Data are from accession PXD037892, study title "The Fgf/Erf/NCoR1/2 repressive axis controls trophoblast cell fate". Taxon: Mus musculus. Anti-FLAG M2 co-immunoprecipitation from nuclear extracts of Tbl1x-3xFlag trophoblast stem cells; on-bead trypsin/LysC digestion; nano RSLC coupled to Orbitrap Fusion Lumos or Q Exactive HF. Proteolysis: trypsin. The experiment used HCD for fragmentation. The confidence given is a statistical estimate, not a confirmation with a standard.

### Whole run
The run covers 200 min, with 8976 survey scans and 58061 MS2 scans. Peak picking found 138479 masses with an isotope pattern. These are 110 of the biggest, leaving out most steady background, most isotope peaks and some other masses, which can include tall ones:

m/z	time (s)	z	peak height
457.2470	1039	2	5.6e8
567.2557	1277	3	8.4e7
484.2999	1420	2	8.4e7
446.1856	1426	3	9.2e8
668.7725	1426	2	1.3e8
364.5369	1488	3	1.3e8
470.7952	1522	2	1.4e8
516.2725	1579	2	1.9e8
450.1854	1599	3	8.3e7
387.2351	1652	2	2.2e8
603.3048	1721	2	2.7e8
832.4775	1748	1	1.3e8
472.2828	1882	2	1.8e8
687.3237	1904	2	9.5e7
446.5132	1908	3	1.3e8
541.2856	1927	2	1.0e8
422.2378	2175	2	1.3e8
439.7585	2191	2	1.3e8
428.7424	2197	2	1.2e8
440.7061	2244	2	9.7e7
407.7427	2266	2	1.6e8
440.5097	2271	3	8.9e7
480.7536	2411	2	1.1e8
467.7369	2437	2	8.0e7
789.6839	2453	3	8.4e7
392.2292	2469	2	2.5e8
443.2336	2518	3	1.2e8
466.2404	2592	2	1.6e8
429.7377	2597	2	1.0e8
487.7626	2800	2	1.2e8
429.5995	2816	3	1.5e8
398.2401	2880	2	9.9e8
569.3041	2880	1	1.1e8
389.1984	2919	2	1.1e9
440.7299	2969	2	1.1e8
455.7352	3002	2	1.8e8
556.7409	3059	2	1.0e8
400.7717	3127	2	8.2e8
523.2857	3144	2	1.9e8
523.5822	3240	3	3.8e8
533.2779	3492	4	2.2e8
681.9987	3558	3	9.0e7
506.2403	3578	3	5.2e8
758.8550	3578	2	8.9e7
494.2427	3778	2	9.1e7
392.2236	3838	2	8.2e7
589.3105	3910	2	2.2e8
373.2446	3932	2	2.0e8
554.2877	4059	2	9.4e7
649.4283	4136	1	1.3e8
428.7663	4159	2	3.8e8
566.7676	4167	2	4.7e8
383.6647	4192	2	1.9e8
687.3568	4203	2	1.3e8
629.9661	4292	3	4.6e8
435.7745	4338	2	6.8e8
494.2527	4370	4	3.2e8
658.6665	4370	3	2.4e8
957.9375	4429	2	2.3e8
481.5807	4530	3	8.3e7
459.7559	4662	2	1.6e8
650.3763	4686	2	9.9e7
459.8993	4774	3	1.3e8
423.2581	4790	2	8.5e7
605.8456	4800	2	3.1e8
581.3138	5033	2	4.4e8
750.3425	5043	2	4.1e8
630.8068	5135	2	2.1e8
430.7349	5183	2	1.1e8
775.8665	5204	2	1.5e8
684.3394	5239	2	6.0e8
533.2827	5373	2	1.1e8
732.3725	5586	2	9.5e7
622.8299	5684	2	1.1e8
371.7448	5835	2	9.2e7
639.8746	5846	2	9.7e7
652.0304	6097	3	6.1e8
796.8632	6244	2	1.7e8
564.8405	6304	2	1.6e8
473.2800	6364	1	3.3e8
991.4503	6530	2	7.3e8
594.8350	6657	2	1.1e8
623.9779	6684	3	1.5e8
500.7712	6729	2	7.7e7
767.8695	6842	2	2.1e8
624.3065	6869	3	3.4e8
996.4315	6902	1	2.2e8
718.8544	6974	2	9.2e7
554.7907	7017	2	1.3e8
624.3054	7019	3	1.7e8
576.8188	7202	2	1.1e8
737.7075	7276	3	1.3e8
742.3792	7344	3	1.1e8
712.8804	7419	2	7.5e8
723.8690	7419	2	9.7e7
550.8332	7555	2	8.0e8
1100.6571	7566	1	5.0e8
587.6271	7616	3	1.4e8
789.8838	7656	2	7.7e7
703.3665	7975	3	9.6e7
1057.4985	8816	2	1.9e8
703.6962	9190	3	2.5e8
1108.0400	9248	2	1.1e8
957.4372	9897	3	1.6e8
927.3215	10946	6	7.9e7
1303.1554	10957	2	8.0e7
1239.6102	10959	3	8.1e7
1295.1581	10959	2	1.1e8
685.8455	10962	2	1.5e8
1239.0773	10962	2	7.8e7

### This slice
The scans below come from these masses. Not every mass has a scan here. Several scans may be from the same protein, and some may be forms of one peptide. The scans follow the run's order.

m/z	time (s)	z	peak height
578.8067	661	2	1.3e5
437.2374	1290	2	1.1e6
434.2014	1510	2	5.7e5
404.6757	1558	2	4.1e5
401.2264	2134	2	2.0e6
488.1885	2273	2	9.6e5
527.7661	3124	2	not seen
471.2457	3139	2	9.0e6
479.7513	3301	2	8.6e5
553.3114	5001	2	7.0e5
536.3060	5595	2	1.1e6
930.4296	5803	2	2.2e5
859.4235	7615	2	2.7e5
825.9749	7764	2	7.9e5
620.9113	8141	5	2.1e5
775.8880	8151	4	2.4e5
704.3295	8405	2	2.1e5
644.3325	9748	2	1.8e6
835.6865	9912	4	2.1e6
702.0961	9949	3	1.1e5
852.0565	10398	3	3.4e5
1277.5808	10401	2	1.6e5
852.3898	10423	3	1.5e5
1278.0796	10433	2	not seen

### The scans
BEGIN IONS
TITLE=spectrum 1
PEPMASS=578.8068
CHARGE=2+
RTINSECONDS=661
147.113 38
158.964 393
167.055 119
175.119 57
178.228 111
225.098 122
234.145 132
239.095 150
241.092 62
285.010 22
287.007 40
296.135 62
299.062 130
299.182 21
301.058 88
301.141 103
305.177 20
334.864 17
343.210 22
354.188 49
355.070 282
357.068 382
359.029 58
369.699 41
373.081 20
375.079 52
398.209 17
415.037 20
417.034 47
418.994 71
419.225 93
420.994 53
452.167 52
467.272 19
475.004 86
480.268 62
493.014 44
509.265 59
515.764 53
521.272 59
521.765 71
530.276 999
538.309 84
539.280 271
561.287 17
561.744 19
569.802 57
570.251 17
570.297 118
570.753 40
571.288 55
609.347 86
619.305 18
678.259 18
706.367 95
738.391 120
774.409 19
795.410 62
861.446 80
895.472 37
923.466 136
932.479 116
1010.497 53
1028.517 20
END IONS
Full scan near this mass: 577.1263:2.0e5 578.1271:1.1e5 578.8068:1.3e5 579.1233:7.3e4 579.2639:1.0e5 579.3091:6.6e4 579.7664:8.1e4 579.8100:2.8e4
Peak annotations: 147.11 = y1+ | 234.15 = y2+ | 419.23 = y4+ | 619.31 = y6+ | 299.18 = b3+ | 467.27 = b5+ | 538.31 = b6+ | 609.35 = b7+ | 305.18 = b7++ | 738.39 = b8+ | 369.70 = b8++ | 795.41 = b9+ | 398.21 = b9++ | 923.47 = b10+ | 1010.50 = b11+ | 895.47 = a10+ | 569.80 = precursor-H2O++ | 570.30 = precursor-NH3++
Best hit: RAAPAAAEGQSK, 0.99

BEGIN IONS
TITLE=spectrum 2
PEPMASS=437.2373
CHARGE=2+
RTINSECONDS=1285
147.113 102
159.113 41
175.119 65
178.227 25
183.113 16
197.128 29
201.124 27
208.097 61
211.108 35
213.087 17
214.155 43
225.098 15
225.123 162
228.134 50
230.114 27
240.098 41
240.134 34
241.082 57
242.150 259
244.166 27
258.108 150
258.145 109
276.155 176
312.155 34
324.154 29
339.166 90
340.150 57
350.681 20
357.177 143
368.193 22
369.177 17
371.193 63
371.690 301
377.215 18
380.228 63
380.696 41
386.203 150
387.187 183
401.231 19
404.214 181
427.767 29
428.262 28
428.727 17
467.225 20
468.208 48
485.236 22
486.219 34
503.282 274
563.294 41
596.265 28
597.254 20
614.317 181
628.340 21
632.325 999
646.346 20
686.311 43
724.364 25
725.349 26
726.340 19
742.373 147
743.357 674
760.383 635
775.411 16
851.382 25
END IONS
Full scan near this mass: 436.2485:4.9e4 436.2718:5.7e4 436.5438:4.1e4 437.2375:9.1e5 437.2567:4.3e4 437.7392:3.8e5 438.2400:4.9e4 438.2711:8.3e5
Peak annotations: 147.11 = y1+ | 276.16 = y2+ | 404.21 = y3+ | 503.28 = y4+ | 632.33 = y5+ | 760.38 = y6+ | 380.70 = y6++ | 242.15 = b2+ | 371.19 = b3+ | 258.15 = y2-H2O+ | 386.20 = y3-H2O+ | 387.19 = y3-NH3+ | 614.32 = y5-H2O+ | 742.37 = y6-H2O+ | 743.36 = y6-NH3+ | 371.69 = y6-H2O++ | 225.12 = b2-NH3+ | 214.16 = a2+ | 428.73 = precursor-NH3++ | 228.13 = internal-VQ | 230.11 = internal-QE-CO | 240.10 = internal-QE-H2O | 258.11 = internal-QE | 339.17 = internal-QEV-H2O | 357.18 = internal-QEV | 485.24 = internal-QEVQ | 486.22 = internal-EVQE
Best hit: IQEVQEK, 0.99

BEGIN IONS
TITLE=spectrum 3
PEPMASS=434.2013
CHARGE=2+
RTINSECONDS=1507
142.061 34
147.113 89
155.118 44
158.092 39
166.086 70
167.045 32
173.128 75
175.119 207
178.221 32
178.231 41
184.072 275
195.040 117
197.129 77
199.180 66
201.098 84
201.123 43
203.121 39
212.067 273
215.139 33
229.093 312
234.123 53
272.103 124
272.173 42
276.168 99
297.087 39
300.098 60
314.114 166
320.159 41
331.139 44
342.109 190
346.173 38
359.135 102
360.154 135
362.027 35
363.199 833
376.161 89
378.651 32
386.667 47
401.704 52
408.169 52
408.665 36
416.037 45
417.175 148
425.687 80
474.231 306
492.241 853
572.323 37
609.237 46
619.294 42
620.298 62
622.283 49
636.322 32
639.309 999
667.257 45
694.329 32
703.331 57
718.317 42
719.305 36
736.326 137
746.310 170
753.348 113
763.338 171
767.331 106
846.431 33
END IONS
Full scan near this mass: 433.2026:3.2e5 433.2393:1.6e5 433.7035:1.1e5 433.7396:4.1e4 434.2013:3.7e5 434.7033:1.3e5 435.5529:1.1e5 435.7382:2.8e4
Peak annotations: 175.12 = y1+ | 276.17 = y2+ | 363.20 = y3+ | 492.24 = y4+ | 639.31 = y5+ | 320.16 = y5++ | 753.35 = y6+ | 229.09 = b2+ | 376.16 = b3+ | 158.09 = y1-NH3+ | 346.17 = y3-NH3+ | 474.23 = y4-H2O+ | 622.28 = y5-NH3+ | 736.33 = y6-NH3+ | 212.07 = b2-NH3+ | 359.14 = b3-NH3+ | 201.10 = a2+ | 425.69 = precursor-NH3++
Best hit: NNFESTR, 0.99

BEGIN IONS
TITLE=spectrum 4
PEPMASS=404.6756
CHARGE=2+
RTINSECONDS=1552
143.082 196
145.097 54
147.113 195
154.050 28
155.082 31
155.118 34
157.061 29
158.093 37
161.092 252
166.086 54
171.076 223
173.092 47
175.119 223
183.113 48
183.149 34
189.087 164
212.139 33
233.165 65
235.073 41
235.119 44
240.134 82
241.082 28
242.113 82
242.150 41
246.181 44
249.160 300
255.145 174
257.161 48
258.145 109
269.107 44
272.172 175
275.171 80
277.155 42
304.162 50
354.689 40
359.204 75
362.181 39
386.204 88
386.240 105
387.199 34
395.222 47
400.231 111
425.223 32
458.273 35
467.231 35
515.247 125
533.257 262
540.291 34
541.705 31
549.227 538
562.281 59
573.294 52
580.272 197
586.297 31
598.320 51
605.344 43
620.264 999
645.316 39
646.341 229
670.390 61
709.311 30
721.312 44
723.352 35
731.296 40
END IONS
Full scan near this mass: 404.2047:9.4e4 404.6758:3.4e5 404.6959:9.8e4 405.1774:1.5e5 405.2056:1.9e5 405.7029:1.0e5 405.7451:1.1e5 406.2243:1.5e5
Peak annotations: 175.12 = y1+ | 272.17 = y2+ | 400.23 = y3+ | 549.23 = y4+ | 620.26 = y5+ | 721.31 = y6+ | 189.09 = b2+ | 158.09 = y1-NH3+ | 255.15 = y2-NH3+ | 171.08 = b2-H2O+ | 242.11 = b3-H2O+ | 161.09 = a2+ | 145.10 = internal-TA-CO | 155.08 = internal-TA-H2O | 173.09 = internal-TA
Best hit: STAC(+45.99)QPR, 0.99

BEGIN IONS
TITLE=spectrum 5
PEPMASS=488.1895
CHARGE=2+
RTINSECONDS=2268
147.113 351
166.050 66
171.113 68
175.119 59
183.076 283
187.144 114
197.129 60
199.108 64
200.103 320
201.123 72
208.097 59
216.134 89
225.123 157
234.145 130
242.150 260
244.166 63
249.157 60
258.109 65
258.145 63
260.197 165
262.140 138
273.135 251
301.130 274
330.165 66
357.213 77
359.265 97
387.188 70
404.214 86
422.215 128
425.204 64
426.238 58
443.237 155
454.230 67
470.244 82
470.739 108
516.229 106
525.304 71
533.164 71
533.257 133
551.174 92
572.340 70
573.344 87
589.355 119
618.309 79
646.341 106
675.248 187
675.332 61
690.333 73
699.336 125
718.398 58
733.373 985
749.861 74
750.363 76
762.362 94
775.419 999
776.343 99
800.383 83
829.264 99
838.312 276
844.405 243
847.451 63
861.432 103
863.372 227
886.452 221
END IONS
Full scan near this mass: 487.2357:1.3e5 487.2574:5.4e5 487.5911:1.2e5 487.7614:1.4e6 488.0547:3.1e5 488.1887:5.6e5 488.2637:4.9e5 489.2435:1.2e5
Peak annotations: 147.11 = y1+ | 262.14 = y2+ | 425.20 = y3+ | 675.25 = y5+ | 838.31 = y6+ | 301.13 = b2+ | 551.17 = b4+ | 829.26 = b6+ | 533.16 = b4-H2O+ | 273.14 = a2+
Best hit: HYC(+45.99)TYDK, 0.99

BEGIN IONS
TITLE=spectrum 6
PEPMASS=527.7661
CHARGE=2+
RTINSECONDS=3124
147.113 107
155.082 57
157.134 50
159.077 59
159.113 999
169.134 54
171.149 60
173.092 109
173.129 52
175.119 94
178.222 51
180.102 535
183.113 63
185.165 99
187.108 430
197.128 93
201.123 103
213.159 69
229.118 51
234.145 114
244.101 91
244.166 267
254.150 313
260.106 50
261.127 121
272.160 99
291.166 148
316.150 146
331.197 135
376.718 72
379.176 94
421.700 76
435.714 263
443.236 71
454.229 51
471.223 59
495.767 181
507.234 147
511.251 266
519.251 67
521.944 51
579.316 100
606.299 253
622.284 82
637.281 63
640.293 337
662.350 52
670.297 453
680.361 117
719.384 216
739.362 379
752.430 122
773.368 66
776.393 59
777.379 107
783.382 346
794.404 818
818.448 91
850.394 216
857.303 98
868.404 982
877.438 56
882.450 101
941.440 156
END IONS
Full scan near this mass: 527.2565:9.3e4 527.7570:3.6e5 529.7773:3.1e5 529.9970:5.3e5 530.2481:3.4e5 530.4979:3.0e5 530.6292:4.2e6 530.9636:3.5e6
Peak annotations: 147.11 = y1+ | 244.17 = y2+ | 331.20 = y3+ | 579.32 = y5+ | 680.36 = y6+ | 794.40 = y7+ | 941.44 = y8+ | 471.22 = y8++ | 261.13 = b2+ | 662.35 = y6-H2O+ | 776.39 = y7-H2O+ | 777.38 = y7-NH3+ | 877.44 = y8-CH4SO+ | 197.13 = b2-CH4SO+ | 495.77 = precursor-CH4SO++ | 519.25 = precursor-NH3++
Best hit: LM(+15.99)NTTFSPK, 0.99
Apparently also in the isolation window: ATVLYQGM(+15.99)R (2+, m/z 527.77): 173.09 = b2+ | 175.12 = y1+ | 272.16 = b3+ | 379.18 = y3+ | 507.23 = y4+ | 670.30 = y5+ | 783.38 = y6+ | 882.45 = y7+

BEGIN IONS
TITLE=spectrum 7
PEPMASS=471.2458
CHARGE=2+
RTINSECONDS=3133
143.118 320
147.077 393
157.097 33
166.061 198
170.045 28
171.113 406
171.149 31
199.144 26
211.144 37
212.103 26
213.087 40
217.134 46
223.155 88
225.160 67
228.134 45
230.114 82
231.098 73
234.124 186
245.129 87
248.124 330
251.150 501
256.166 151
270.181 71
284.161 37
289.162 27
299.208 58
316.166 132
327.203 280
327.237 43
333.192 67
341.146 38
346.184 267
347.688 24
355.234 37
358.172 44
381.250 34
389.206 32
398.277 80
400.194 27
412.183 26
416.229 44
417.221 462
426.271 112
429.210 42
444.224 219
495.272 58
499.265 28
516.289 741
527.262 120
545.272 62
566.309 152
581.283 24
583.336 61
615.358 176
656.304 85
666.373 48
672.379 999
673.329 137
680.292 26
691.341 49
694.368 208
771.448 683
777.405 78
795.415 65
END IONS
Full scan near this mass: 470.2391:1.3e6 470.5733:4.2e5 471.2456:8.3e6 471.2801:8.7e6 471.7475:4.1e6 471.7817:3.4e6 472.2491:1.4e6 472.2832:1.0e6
Peak annotations: -
Best hit: none found

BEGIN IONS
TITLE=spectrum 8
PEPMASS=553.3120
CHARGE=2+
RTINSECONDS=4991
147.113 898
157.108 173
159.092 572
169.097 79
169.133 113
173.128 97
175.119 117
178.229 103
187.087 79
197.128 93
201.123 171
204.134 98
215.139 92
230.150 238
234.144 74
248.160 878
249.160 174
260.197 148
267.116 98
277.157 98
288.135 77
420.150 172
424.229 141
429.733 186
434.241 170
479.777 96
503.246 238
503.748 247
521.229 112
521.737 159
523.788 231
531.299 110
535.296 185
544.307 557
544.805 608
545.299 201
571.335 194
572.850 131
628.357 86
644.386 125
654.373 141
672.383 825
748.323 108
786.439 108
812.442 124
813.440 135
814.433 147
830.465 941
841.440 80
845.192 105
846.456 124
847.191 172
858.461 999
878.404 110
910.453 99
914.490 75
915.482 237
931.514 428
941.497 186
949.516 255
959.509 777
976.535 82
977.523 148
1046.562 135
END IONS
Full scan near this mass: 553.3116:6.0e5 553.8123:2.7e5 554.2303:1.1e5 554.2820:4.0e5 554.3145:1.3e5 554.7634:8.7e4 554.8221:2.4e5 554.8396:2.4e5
Peak annotations: 147.11 = y1+ | 248.16 = y2+ | 434.24 = y3+ | 949.52 = y8+ | 571.34 = b5+ | 672.38 = b6+ | 858.46 = b7+ | 429.73 = b7++ | 959.51 = b8+ | 230.15 = y2-H2O+ | 654.37 = b6-H2O+ | 841.44 = b7-NH3+ | 941.50 = b8-H2O+ | 644.39 = a6+ | 830.47 = a7+ | 931.51 = a8+ | 544.31 = precursor-H2O++ | 288.14 = internal-TW | 159.09 = W immonium | 544.81 = precursor-H2O++ iso1
Best hit: RPLGFTWTK, 0.99

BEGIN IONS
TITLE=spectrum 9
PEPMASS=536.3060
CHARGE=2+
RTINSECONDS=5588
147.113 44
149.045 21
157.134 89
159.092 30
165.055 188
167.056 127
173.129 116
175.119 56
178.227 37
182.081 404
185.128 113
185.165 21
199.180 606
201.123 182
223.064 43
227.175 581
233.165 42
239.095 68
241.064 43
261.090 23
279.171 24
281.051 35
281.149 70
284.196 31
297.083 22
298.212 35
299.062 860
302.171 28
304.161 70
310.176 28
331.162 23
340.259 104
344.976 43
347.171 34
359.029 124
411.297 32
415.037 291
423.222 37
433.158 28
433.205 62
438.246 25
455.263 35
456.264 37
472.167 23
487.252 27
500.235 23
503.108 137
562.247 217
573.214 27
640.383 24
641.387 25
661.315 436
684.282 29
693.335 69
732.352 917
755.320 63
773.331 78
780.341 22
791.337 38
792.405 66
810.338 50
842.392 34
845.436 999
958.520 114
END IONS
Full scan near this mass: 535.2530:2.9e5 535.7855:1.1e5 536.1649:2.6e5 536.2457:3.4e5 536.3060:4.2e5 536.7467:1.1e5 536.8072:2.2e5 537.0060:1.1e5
Peak annotations: 175.12 = y1+ | 304.16 = y2+ | 433.21 = y3+ | 562.25 = y4+ | 661.32 = y5+ | 331.16 = y5++ | 732.35 = y6+ | 845.44 = y7+ | 423.22 = y7++ | 958.52 = y8+ | 227.18 = b2+ | 340.26 = b3+ | 411.30 = b4+ | 199.18 = a2+ | 157.13 = internal-IA-CO | 185.13 = internal-IA | 284.20 = internal-IAV | 298.21 = internal-LIA
Best hit: LLIAVEEER, 0.99

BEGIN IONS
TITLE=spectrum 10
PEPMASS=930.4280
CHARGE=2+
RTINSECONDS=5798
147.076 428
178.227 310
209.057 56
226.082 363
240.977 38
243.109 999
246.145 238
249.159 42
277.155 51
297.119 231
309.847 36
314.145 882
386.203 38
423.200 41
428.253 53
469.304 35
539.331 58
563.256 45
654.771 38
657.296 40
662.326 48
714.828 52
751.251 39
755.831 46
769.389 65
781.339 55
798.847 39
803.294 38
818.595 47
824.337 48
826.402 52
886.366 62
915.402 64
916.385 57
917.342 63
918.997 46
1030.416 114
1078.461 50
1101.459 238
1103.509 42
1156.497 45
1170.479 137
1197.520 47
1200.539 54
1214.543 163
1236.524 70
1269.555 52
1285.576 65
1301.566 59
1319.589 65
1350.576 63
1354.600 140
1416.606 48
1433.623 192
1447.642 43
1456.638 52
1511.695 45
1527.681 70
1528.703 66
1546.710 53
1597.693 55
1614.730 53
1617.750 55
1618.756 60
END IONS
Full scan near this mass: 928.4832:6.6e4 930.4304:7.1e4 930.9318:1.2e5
Peak annotations: -
Best hit: none found

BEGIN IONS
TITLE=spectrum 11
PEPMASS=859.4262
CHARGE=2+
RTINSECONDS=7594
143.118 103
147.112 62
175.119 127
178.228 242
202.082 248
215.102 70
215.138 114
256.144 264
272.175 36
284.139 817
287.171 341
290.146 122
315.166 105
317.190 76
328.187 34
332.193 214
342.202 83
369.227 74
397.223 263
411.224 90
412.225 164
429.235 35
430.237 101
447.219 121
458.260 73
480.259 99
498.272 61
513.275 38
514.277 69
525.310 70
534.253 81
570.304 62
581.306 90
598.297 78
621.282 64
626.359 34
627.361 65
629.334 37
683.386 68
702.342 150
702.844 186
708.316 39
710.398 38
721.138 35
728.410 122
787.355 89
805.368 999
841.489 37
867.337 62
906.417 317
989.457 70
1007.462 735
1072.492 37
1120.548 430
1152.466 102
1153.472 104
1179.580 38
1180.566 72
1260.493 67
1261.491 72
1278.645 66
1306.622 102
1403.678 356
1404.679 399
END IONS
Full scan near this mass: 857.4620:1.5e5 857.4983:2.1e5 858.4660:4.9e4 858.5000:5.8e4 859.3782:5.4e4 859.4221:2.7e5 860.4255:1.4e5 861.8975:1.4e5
Peak annotations: 147.11 = y1+ | 332.19 = y3+ | 447.22 = y4+ | 534.25 = y5+ | 621.28 = y6+ | 708.32 = y7+ | 805.37 = y8+ | 906.42 = y9+ | 1007.46 = y10+ | 1120.55 = y11+ | 1306.62 = y12+ | 1403.68 = y13+ | 702.34 = y13++ | 202.08 = b3+ | 315.17 = b4+ | 598.30 = b6+ | 787.36 = y8-H2O+ | 989.46 = y10-H2O+ | 287.17 = a4+ | 570.30 = a6+ | 215.14 = internal-IT | 256.14 = internal-PW-CO | 284.14 = internal-PW | 397.22 = internal-IPW | 498.27 = internal-PWIT | 702.84 = y13++ iso1 | 1404.68 = y13+ iso1
Best hit: SGGIPWITTPSSSN(+0.98)GQK, 0.99

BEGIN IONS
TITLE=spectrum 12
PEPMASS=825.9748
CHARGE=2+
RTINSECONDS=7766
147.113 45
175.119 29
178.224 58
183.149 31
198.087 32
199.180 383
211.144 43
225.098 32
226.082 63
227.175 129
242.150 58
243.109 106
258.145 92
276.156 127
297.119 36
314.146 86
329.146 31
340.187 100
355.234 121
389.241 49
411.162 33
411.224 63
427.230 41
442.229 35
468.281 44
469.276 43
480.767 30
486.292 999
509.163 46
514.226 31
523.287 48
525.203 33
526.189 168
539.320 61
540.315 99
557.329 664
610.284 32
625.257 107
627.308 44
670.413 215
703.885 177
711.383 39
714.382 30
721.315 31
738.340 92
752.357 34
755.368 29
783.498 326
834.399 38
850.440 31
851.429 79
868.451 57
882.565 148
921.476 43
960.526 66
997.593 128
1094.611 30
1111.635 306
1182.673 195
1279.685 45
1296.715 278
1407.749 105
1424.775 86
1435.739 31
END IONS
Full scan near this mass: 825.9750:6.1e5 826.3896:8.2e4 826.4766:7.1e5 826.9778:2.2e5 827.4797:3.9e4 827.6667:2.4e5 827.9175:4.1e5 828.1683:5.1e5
Peak annotations: 147.11 = y1+ | 276.16 = y2+ | 389.24 = y3+ | 486.29 = y4+ | 557.33 = y5+ | 670.41 = y6+ | 783.50 = y7+ | 882.57 = y8+ | 997.59 = y9+ | 1111.64 = y10+ | 1182.67 = y11+ | 1296.72 = y12+ | 1424.78 = y13+ | 227.18 = b2+ | 355.23 = b3+ | 469.28 = b4+ | 540.32 = b5+ | 868.45 = b8+ | 1094.61 = b10+ | 258.15 = y2-H2O+ | 468.28 = y4-H2O+ | 539.32 = y5-H2O+ | 1279.69 = y12-NH3+ | 1407.75 = y13-NH3+ | 703.89 = y13-H2O++ | 523.29 = b5-NH3+ | 752.36 = b7-NH3+ | 850.44 = b8-H2O+ | 851.43 = b8-NH3+ | 199.18 = a2+ | 183.15 = internal-PL-CO | 211.14 = internal-PL | 242.15 = internal-IQ | 243.11 = internal-QN | 314.15 = internal-QNA | 329.15 = internal-NDV | 340.19 = internal-PLE | 411.22 = internal-APLE | 427.23 = internal-IQNA | 442.23 = internal-NDVL
Best hit: LIQNANDVLIAPLEK, 0.99

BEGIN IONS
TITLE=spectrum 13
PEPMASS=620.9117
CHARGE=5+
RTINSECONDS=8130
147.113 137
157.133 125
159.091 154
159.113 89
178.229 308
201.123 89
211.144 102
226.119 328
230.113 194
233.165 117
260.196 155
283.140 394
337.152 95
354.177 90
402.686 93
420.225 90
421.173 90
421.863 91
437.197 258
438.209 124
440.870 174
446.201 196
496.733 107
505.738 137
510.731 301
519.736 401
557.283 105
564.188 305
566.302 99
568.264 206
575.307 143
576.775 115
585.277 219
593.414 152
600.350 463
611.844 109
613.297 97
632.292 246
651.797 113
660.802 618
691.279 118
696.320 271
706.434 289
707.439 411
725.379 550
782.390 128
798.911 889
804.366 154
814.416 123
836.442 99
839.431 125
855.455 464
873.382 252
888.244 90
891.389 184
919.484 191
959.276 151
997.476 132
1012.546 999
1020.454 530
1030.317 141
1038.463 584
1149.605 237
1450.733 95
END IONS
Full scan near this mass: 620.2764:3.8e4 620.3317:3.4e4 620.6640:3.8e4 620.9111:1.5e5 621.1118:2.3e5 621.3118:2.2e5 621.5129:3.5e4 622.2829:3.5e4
Peak annotations: 147.11 = y1+ | 260.20 = y2+ | 600.35 = y5+ | 1012.55 = y9+ | 1149.61 = y10+ | 575.31 = y10++ | 725.38 = y13++ | 798.91 = y14++ | 855.46 = y15++ | 919.48 = y17++ | 1450.73 = y26++ | 691.28 = b6+ | 804.37 = b7+ | 402.69 = b7++ | 891.39 = b8+ | 446.20 = b8++ | 1038.46 = b9+ | 519.74 = b9++ | 568.26 = b10++ | 632.29 = b11++ | 421.86 = b11+++ | 660.80 = b12++ | 440.87 = b12+++ | 696.32 = b13++ | 566.30 = y10-H2O++ | 873.38 = b8-H2O+ | 437.20 = b8-H2O++ | 1020.45 = b9-H2O+ | 510.73 = b9-H2O++ | 651.80 = b12-H2O++ | 201.12 = internal-LS | 226.12 = internal-PQ | 283.14 = internal-PQG | 354.18 = internal-PQGA | 438.21 = internal-SNVH | 159.09 = W immonium
Best hit: AEHSHELSFPQGAIFSNVHPSVEPGWLK, 0.99

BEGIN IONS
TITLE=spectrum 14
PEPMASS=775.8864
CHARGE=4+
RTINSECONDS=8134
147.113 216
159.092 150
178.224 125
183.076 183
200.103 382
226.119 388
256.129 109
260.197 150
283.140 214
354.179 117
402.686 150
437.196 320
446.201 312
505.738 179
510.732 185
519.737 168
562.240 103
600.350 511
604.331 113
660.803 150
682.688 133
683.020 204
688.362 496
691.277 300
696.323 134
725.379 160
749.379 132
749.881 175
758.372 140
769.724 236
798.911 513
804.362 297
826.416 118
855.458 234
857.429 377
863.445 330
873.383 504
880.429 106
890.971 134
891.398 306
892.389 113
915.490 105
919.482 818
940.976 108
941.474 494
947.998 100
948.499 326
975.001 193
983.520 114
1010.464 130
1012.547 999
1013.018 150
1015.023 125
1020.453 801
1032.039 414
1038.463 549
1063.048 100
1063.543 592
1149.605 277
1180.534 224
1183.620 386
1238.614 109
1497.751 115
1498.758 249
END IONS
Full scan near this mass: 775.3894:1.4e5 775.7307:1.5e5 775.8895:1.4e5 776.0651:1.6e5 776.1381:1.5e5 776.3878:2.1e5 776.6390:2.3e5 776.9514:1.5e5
Same neutral mass as scan 13, in a different charge state and at about the same time. Recurring here: that scan's y2+, y5+, y9+, y10+, y13++, y14++, y15++ and y17++.
Peak annotations: 147.11 = y1+ | 260.20 = y2+ | 600.35 = y5+ | 915.49 = y8+ | 1012.55 = y9+ | 1149.61 = y10+ | 725.38 = y13++ | 798.91 = y14++ | 855.46 = y15++ | 890.97 = y16++ | 919.48 = y17++ | 983.52 = y18++ | 1032.04 = y19++ | 688.36 = y19+++ | 562.24 = b5+ | 691.28 = b6+ | 804.36 = b7+ | 402.69 = b7++ | 891.40 = b8+ | 446.20 = b8++ | 1038.46 = b9+ | 519.74 = b9++ | 660.80 = b12++ | 696.32 = b13++ | 975.00 = y18-NH3++ | 183.08 = b2-H2O+ | 873.38 = b8-H2O+ | 437.20 = b8-H2O++ | 1020.45 = b9-H2O+ | 510.73 = b9-H2O++ | 1010.46 = a9+ | 226.12 = internal-PQ | 283.14 = internal-PQG | 354.18 = internal-PQGA | 159.09 = W immonium
Best hit: AEHSHELSFPQGAIFSNVHPSVEPGWLK, 0.99

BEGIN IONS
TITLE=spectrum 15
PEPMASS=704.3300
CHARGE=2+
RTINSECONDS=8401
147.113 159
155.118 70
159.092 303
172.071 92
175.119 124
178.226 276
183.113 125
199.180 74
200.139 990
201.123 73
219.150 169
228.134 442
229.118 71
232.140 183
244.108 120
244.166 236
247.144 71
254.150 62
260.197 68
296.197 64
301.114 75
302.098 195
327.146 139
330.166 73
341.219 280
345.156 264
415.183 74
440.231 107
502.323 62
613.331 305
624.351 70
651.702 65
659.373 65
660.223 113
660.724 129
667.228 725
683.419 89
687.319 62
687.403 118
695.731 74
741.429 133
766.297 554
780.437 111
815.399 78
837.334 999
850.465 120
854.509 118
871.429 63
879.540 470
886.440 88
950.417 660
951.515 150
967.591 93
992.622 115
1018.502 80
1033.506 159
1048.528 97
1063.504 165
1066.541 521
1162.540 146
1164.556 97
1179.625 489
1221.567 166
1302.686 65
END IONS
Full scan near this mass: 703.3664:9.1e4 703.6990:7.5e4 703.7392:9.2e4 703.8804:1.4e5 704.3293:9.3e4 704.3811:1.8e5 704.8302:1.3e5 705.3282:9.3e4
Peak annotations: 175.12 = y1+ | 232.14 = y2+ | 667.23 = y6+ | 766.30 = y7+ | 837.33 = y8+ | 950.42 = y9+ | 1063.50 = y10+ | 1164.56 = y11+ | 1221.57 = y12+ | 244.11 = b2+ | 345.16 = b3+ | 741.43 = b7+ | 327.15 = b3-H2O+ | 440.23 = b4-H2O+ | 624.35 = b6-H2O+ | 780.44 = b8-H2O+ | 228.13 = internal-AVG | 341.22 = internal-LAVG | 159.09 = W immonium
Best hit: WGTLLAVGC(+45.99)NDGR, 0.99

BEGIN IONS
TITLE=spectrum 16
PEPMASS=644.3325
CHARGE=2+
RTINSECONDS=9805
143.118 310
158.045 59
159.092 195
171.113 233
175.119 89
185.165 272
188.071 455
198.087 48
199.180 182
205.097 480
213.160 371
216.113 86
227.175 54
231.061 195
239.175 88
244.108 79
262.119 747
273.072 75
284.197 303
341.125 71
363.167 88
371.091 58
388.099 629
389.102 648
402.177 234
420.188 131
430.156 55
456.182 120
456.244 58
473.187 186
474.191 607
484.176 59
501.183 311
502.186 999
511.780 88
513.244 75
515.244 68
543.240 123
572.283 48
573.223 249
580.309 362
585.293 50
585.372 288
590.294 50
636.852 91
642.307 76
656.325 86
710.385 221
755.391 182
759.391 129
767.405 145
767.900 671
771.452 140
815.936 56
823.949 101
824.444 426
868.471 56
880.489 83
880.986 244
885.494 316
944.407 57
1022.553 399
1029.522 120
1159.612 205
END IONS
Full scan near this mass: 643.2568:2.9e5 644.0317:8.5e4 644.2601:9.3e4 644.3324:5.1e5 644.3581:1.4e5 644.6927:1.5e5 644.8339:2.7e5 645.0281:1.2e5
Peak annotations: -
Best hit: none found

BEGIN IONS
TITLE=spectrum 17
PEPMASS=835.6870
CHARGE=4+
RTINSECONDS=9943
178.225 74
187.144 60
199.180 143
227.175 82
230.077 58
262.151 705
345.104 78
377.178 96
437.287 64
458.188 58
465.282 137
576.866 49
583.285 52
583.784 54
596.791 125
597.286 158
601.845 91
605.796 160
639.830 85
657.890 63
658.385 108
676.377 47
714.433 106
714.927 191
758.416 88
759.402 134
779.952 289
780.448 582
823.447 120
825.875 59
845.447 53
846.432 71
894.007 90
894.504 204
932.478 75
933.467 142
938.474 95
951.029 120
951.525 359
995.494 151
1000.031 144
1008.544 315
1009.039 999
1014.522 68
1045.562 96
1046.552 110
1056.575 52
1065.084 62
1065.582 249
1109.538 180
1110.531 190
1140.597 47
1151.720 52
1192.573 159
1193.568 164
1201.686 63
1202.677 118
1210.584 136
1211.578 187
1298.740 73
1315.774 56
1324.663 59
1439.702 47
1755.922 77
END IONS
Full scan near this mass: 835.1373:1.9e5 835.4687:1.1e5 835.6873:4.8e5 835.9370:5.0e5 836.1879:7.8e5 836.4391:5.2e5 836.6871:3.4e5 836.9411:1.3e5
Peak annotations: -
Best hit: unidentified

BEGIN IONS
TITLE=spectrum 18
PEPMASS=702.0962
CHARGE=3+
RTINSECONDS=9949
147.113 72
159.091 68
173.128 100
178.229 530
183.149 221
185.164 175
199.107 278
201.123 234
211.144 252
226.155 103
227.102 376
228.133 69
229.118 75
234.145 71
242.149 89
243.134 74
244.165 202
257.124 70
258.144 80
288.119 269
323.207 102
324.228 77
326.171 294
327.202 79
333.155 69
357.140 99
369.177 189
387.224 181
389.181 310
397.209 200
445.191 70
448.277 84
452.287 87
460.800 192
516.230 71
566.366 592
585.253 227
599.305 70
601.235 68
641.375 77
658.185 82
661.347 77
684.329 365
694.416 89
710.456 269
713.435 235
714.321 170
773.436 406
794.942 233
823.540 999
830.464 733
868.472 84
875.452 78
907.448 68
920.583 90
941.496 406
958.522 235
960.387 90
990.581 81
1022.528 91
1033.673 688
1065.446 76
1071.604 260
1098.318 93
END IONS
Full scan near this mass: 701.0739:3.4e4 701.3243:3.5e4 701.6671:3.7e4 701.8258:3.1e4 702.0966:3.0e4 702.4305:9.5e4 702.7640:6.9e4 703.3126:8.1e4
Peak annotations: 147.11 = y1+ | 234.15 = y2+ | 448.28 = y4+ | 773.44 = y7+ | 387.22 = y7++ | 830.46 = y8+ | 958.52 = y9+ | 1071.60 = y10+ | 641.38 = y12++ | 710.46 = b6+ | 823.54 = b7+ | 460.80 = b8++ | 1033.67 = b9+ | 941.50 = y9-NH3+ | 452.29 = b8-NH3++ | 324.23 = internal-LLP | 326.17 = internal-PDI
Best hit: KLNQLLLPLLQGPDITLSK, 0.99

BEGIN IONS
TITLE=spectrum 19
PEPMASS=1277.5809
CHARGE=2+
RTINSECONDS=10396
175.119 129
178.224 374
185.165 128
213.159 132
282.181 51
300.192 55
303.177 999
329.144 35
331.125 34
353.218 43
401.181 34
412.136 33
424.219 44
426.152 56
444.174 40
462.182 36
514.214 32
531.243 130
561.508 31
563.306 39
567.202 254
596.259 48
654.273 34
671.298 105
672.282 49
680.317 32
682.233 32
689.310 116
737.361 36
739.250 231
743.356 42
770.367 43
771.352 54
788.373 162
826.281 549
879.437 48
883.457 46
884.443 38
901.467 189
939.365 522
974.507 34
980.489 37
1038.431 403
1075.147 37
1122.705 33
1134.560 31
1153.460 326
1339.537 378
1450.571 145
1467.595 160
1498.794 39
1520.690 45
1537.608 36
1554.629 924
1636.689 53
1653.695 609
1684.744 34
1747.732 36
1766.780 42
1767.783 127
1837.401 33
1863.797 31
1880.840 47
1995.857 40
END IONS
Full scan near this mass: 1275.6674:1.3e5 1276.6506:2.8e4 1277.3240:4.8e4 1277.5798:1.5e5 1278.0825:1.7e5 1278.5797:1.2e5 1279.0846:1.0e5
Peak annotations: 175.12 = y1+ | 303.18 = y2+ | 567.20 = y4+ | 682.23 = y5+ | 739.25 = y6+ | 826.28 = y7+ | 939.37 = y8+ | 1038.43 = y9+ | 1153.46 = y10+ | 1339.54 = y11+ | 1467.60 = y12+ | 1554.63 = y13+ | 1653.70 = y14+ | 1766.78 = y15+ | 1880.84 = y16+ | 1995.86 = y17+ | 213.16 = b2+ | 300.19 = b3+ | 788.37 = b8+ | 901.47 = b9+ | 401.18 = y3-NH3+ | 1450.57 = y12-NH3+ | 1537.61 = y13-NH3+ | 1863.80 = y16-NH3+ | 282.18 = b3-H2O+ | 353.22 = b4-H2O+ | 770.37 = b8-H2O+ | 771.35 = b8-NH3+ | 883.46 = b9-H2O+ | 884.44 = b9-NH3+ | 185.17 = a2+ | 331.13 = internal-TDN
Best hit: LVSASTDNIVSQWDVLSGDC(+45.99)DQR, 0.99

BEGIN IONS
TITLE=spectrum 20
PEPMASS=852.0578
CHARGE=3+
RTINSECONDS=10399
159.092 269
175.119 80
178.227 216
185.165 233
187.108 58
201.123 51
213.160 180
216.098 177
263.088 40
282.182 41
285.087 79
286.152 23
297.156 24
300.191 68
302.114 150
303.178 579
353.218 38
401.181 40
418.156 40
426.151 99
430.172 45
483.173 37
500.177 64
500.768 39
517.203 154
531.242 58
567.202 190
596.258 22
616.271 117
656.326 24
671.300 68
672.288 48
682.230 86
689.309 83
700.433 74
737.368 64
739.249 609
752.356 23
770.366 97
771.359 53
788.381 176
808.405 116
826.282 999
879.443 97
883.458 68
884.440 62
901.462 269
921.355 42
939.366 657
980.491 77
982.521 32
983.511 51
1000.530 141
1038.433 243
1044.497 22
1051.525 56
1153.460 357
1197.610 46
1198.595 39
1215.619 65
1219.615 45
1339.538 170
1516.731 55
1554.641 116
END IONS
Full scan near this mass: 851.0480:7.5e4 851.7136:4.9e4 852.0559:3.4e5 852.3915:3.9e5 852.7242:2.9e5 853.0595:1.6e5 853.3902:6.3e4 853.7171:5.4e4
Same neutral mass as scan 19, in a different charge state and at about the same time. Recurring here: that scan's y5+, y6+, y7+, y8+, y9+, y10+, y11+ and y13+.
Peak annotations: 175.12 = y1+ | 303.18 = y2+ | 567.20 = y4+ | 682.23 = y5+ | 739.25 = y6+ | 826.28 = y7+ | 939.37 = y8+ | 1038.43 = y9+ | 1153.46 = y10+ | 1339.54 = y11+ | 1554.64 = y13+ | 213.16 = b2+ | 300.19 = b3+ | 788.38 = b8+ | 901.46 = b9+ | 1000.53 = b10+ | 1215.62 = b12+ | 1516.73 = b14+ | 286.15 = y2-NH3+ | 401.18 = y3-NH3+ | 921.36 = y8-H2O+ | 282.18 = b3-H2O+ | 353.22 = b4-H2O+ | 656.33 = b7-H2O+ | 770.37 = b8-H2O+ | 883.46 = b9-H2O+ | 884.44 = b9-NH3+ | 982.52 = b10-H2O+ | 983.51 = b10-NH3+ | 1197.61 = b12-H2O+ | 1198.60 = b12-NH3+ | 185.17 = a2+ | 187.11 = internal-VS | 201.12 = internal-LS | 216.10 = internal-SQ | 302.11 = internal-WD | 418.16 = internal-STDN | 430.17 = internal-QWD | 517.20 = internal-SQWD | 159.09 = W immonium
Best hit: LVSASTDNIVSQWDVLSGDC(+45.99)DQR, 0.99

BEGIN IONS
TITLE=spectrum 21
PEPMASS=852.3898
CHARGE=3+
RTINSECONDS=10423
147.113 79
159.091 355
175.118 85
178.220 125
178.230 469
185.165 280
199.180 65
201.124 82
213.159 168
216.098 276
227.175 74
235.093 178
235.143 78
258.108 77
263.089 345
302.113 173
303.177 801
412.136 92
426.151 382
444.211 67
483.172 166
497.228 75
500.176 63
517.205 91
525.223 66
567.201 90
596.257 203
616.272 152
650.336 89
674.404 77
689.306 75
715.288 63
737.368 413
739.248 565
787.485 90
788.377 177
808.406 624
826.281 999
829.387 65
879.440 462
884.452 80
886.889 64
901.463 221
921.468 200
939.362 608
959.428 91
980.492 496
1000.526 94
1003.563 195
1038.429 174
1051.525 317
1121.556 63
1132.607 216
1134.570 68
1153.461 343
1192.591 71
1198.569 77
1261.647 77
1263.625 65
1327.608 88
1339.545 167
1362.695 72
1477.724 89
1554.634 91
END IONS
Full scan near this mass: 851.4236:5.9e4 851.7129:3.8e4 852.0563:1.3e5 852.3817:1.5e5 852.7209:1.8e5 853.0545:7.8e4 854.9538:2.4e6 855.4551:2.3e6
Peak annotations: 175.12 = y1+ | 303.18 = y2+ | 567.20 = y4+ | 739.25 = y6+ | 826.28 = y7+ | 939.36 = y8+ | 1038.43 = y9+ | 1153.46 = y10+ | 1339.55 = y11+ | 1554.63 = y13+ | 213.16 = b2+ | 788.38 = b8+ | 901.46 = b9+ | 1000.53 = b10+ | 185.17 = a2+ | 201.12 = internal-LS | 216.10 = internal-SQ | 302.11 = internal-WD | 444.21 = internal-TDNI | 517.21 = internal-SQWD | 159.09 = W immonium
Best hit: LVSASTDNIVSQWDVLSGDC(+45.99)DQR isolated at M+1, 0.99

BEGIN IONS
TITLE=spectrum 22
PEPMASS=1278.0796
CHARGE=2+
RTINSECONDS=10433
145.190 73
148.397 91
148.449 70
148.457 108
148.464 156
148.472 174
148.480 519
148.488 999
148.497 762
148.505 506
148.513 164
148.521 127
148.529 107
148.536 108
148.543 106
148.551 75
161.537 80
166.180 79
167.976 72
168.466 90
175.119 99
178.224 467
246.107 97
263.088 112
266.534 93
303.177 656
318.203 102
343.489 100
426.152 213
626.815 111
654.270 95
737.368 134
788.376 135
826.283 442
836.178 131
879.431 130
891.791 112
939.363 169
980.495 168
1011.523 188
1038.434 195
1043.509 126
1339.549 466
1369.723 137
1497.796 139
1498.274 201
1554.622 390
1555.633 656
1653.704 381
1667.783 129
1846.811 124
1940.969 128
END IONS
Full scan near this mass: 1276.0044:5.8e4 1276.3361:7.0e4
Peak annotations: 175.12 = y1+ | 303.18 = y2+ | 826.28 = y7+ | 939.36 = y8+ | 1038.43 = y9+ | 1339.55 = y11+ | 1554.62 = y13+ | 1653.70 = y14+ | 788.38 = b8+ | 246.11 = internal-SAS | 1555.63 = y13+ iso1
Best hit: LVSASTDNIVSQWDVLSGDC(+45.99)DQR isolated at M+1, 0.90

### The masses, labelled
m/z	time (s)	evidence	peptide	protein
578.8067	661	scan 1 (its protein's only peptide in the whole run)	RAAPAAAEGQSK	Cdk10 (rests on one peptide)
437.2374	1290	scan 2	IQEVQEK	Arhgap42 (or a close relative)
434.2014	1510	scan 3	NNFESTR	Arhgap42
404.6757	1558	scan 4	STAC(+45.99)QPR	Arhgap42
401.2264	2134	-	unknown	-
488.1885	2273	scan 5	HYC(+45.99)TYDK	Arhgap42
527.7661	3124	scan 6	LM(+15.99)NTTFSPK	Arhgap42
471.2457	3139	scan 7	unknown	-
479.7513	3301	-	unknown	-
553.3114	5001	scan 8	RPLGFTWTK	Arhgap42
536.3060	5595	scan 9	LLIAVEEER	Arhgap42
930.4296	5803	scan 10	unknown	-
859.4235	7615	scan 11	SGGIPWITTPSSSN(+0.98)GQK	Arhgap42
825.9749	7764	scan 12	LIQNANDVLIAPLEK	Arhgap42
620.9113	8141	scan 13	AEHSHELSFPQGAIFSNVHPSVEPGWLK	Arhgap42
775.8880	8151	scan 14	AEHSHELSFPQGAIFSNVHPSVEPGWLK	Arhgap42
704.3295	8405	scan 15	WGTLLAVGC(+45.99)NDGR	Rbbp5
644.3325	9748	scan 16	unknown	-
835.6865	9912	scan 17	unknown	-
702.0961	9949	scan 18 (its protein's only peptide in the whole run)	KLNQLLLPLLQGPDITLSK	Anapc5 (rests on one peptide)
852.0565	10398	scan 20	LVSASTDNIVSQWDVLSGDC(+45.99)DQR	Rbbp5
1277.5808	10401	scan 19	LVSASTDNIVSQWDVLSGDC(+45.99)DQR	Rbbp5
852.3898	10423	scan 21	LVSASTDNIVSQWDVLSGDC(+45.99)DQR isolated at M+1	Rbbp5
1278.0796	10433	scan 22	LVSASTDNIVSQWDVLSGDC(+45.99)DQR isolated at M+1	Rbbp5

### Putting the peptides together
- Scans 2, 3, 4, 5, 6, 8, 9, 11, 12, 13 and 14: 10 peptides of Rho GTPase-activating protein 42 (Arhgap42, B2RQE8). These scans cover residues 93-101, 104-118, 151-157, 203-209, 244-259, 394-402, 616-622, 625-641 and 796-823 of its 841 residues. 1 of the peptides could also come from a close relative.
- Scans 15, 19, 20, 21 and 22: 2 peptides of Retinoblastoma-binding protein 5 (Rbbp5, Q8BX09). These scans cover residues 35-47 and 81-103 of its 538 residues.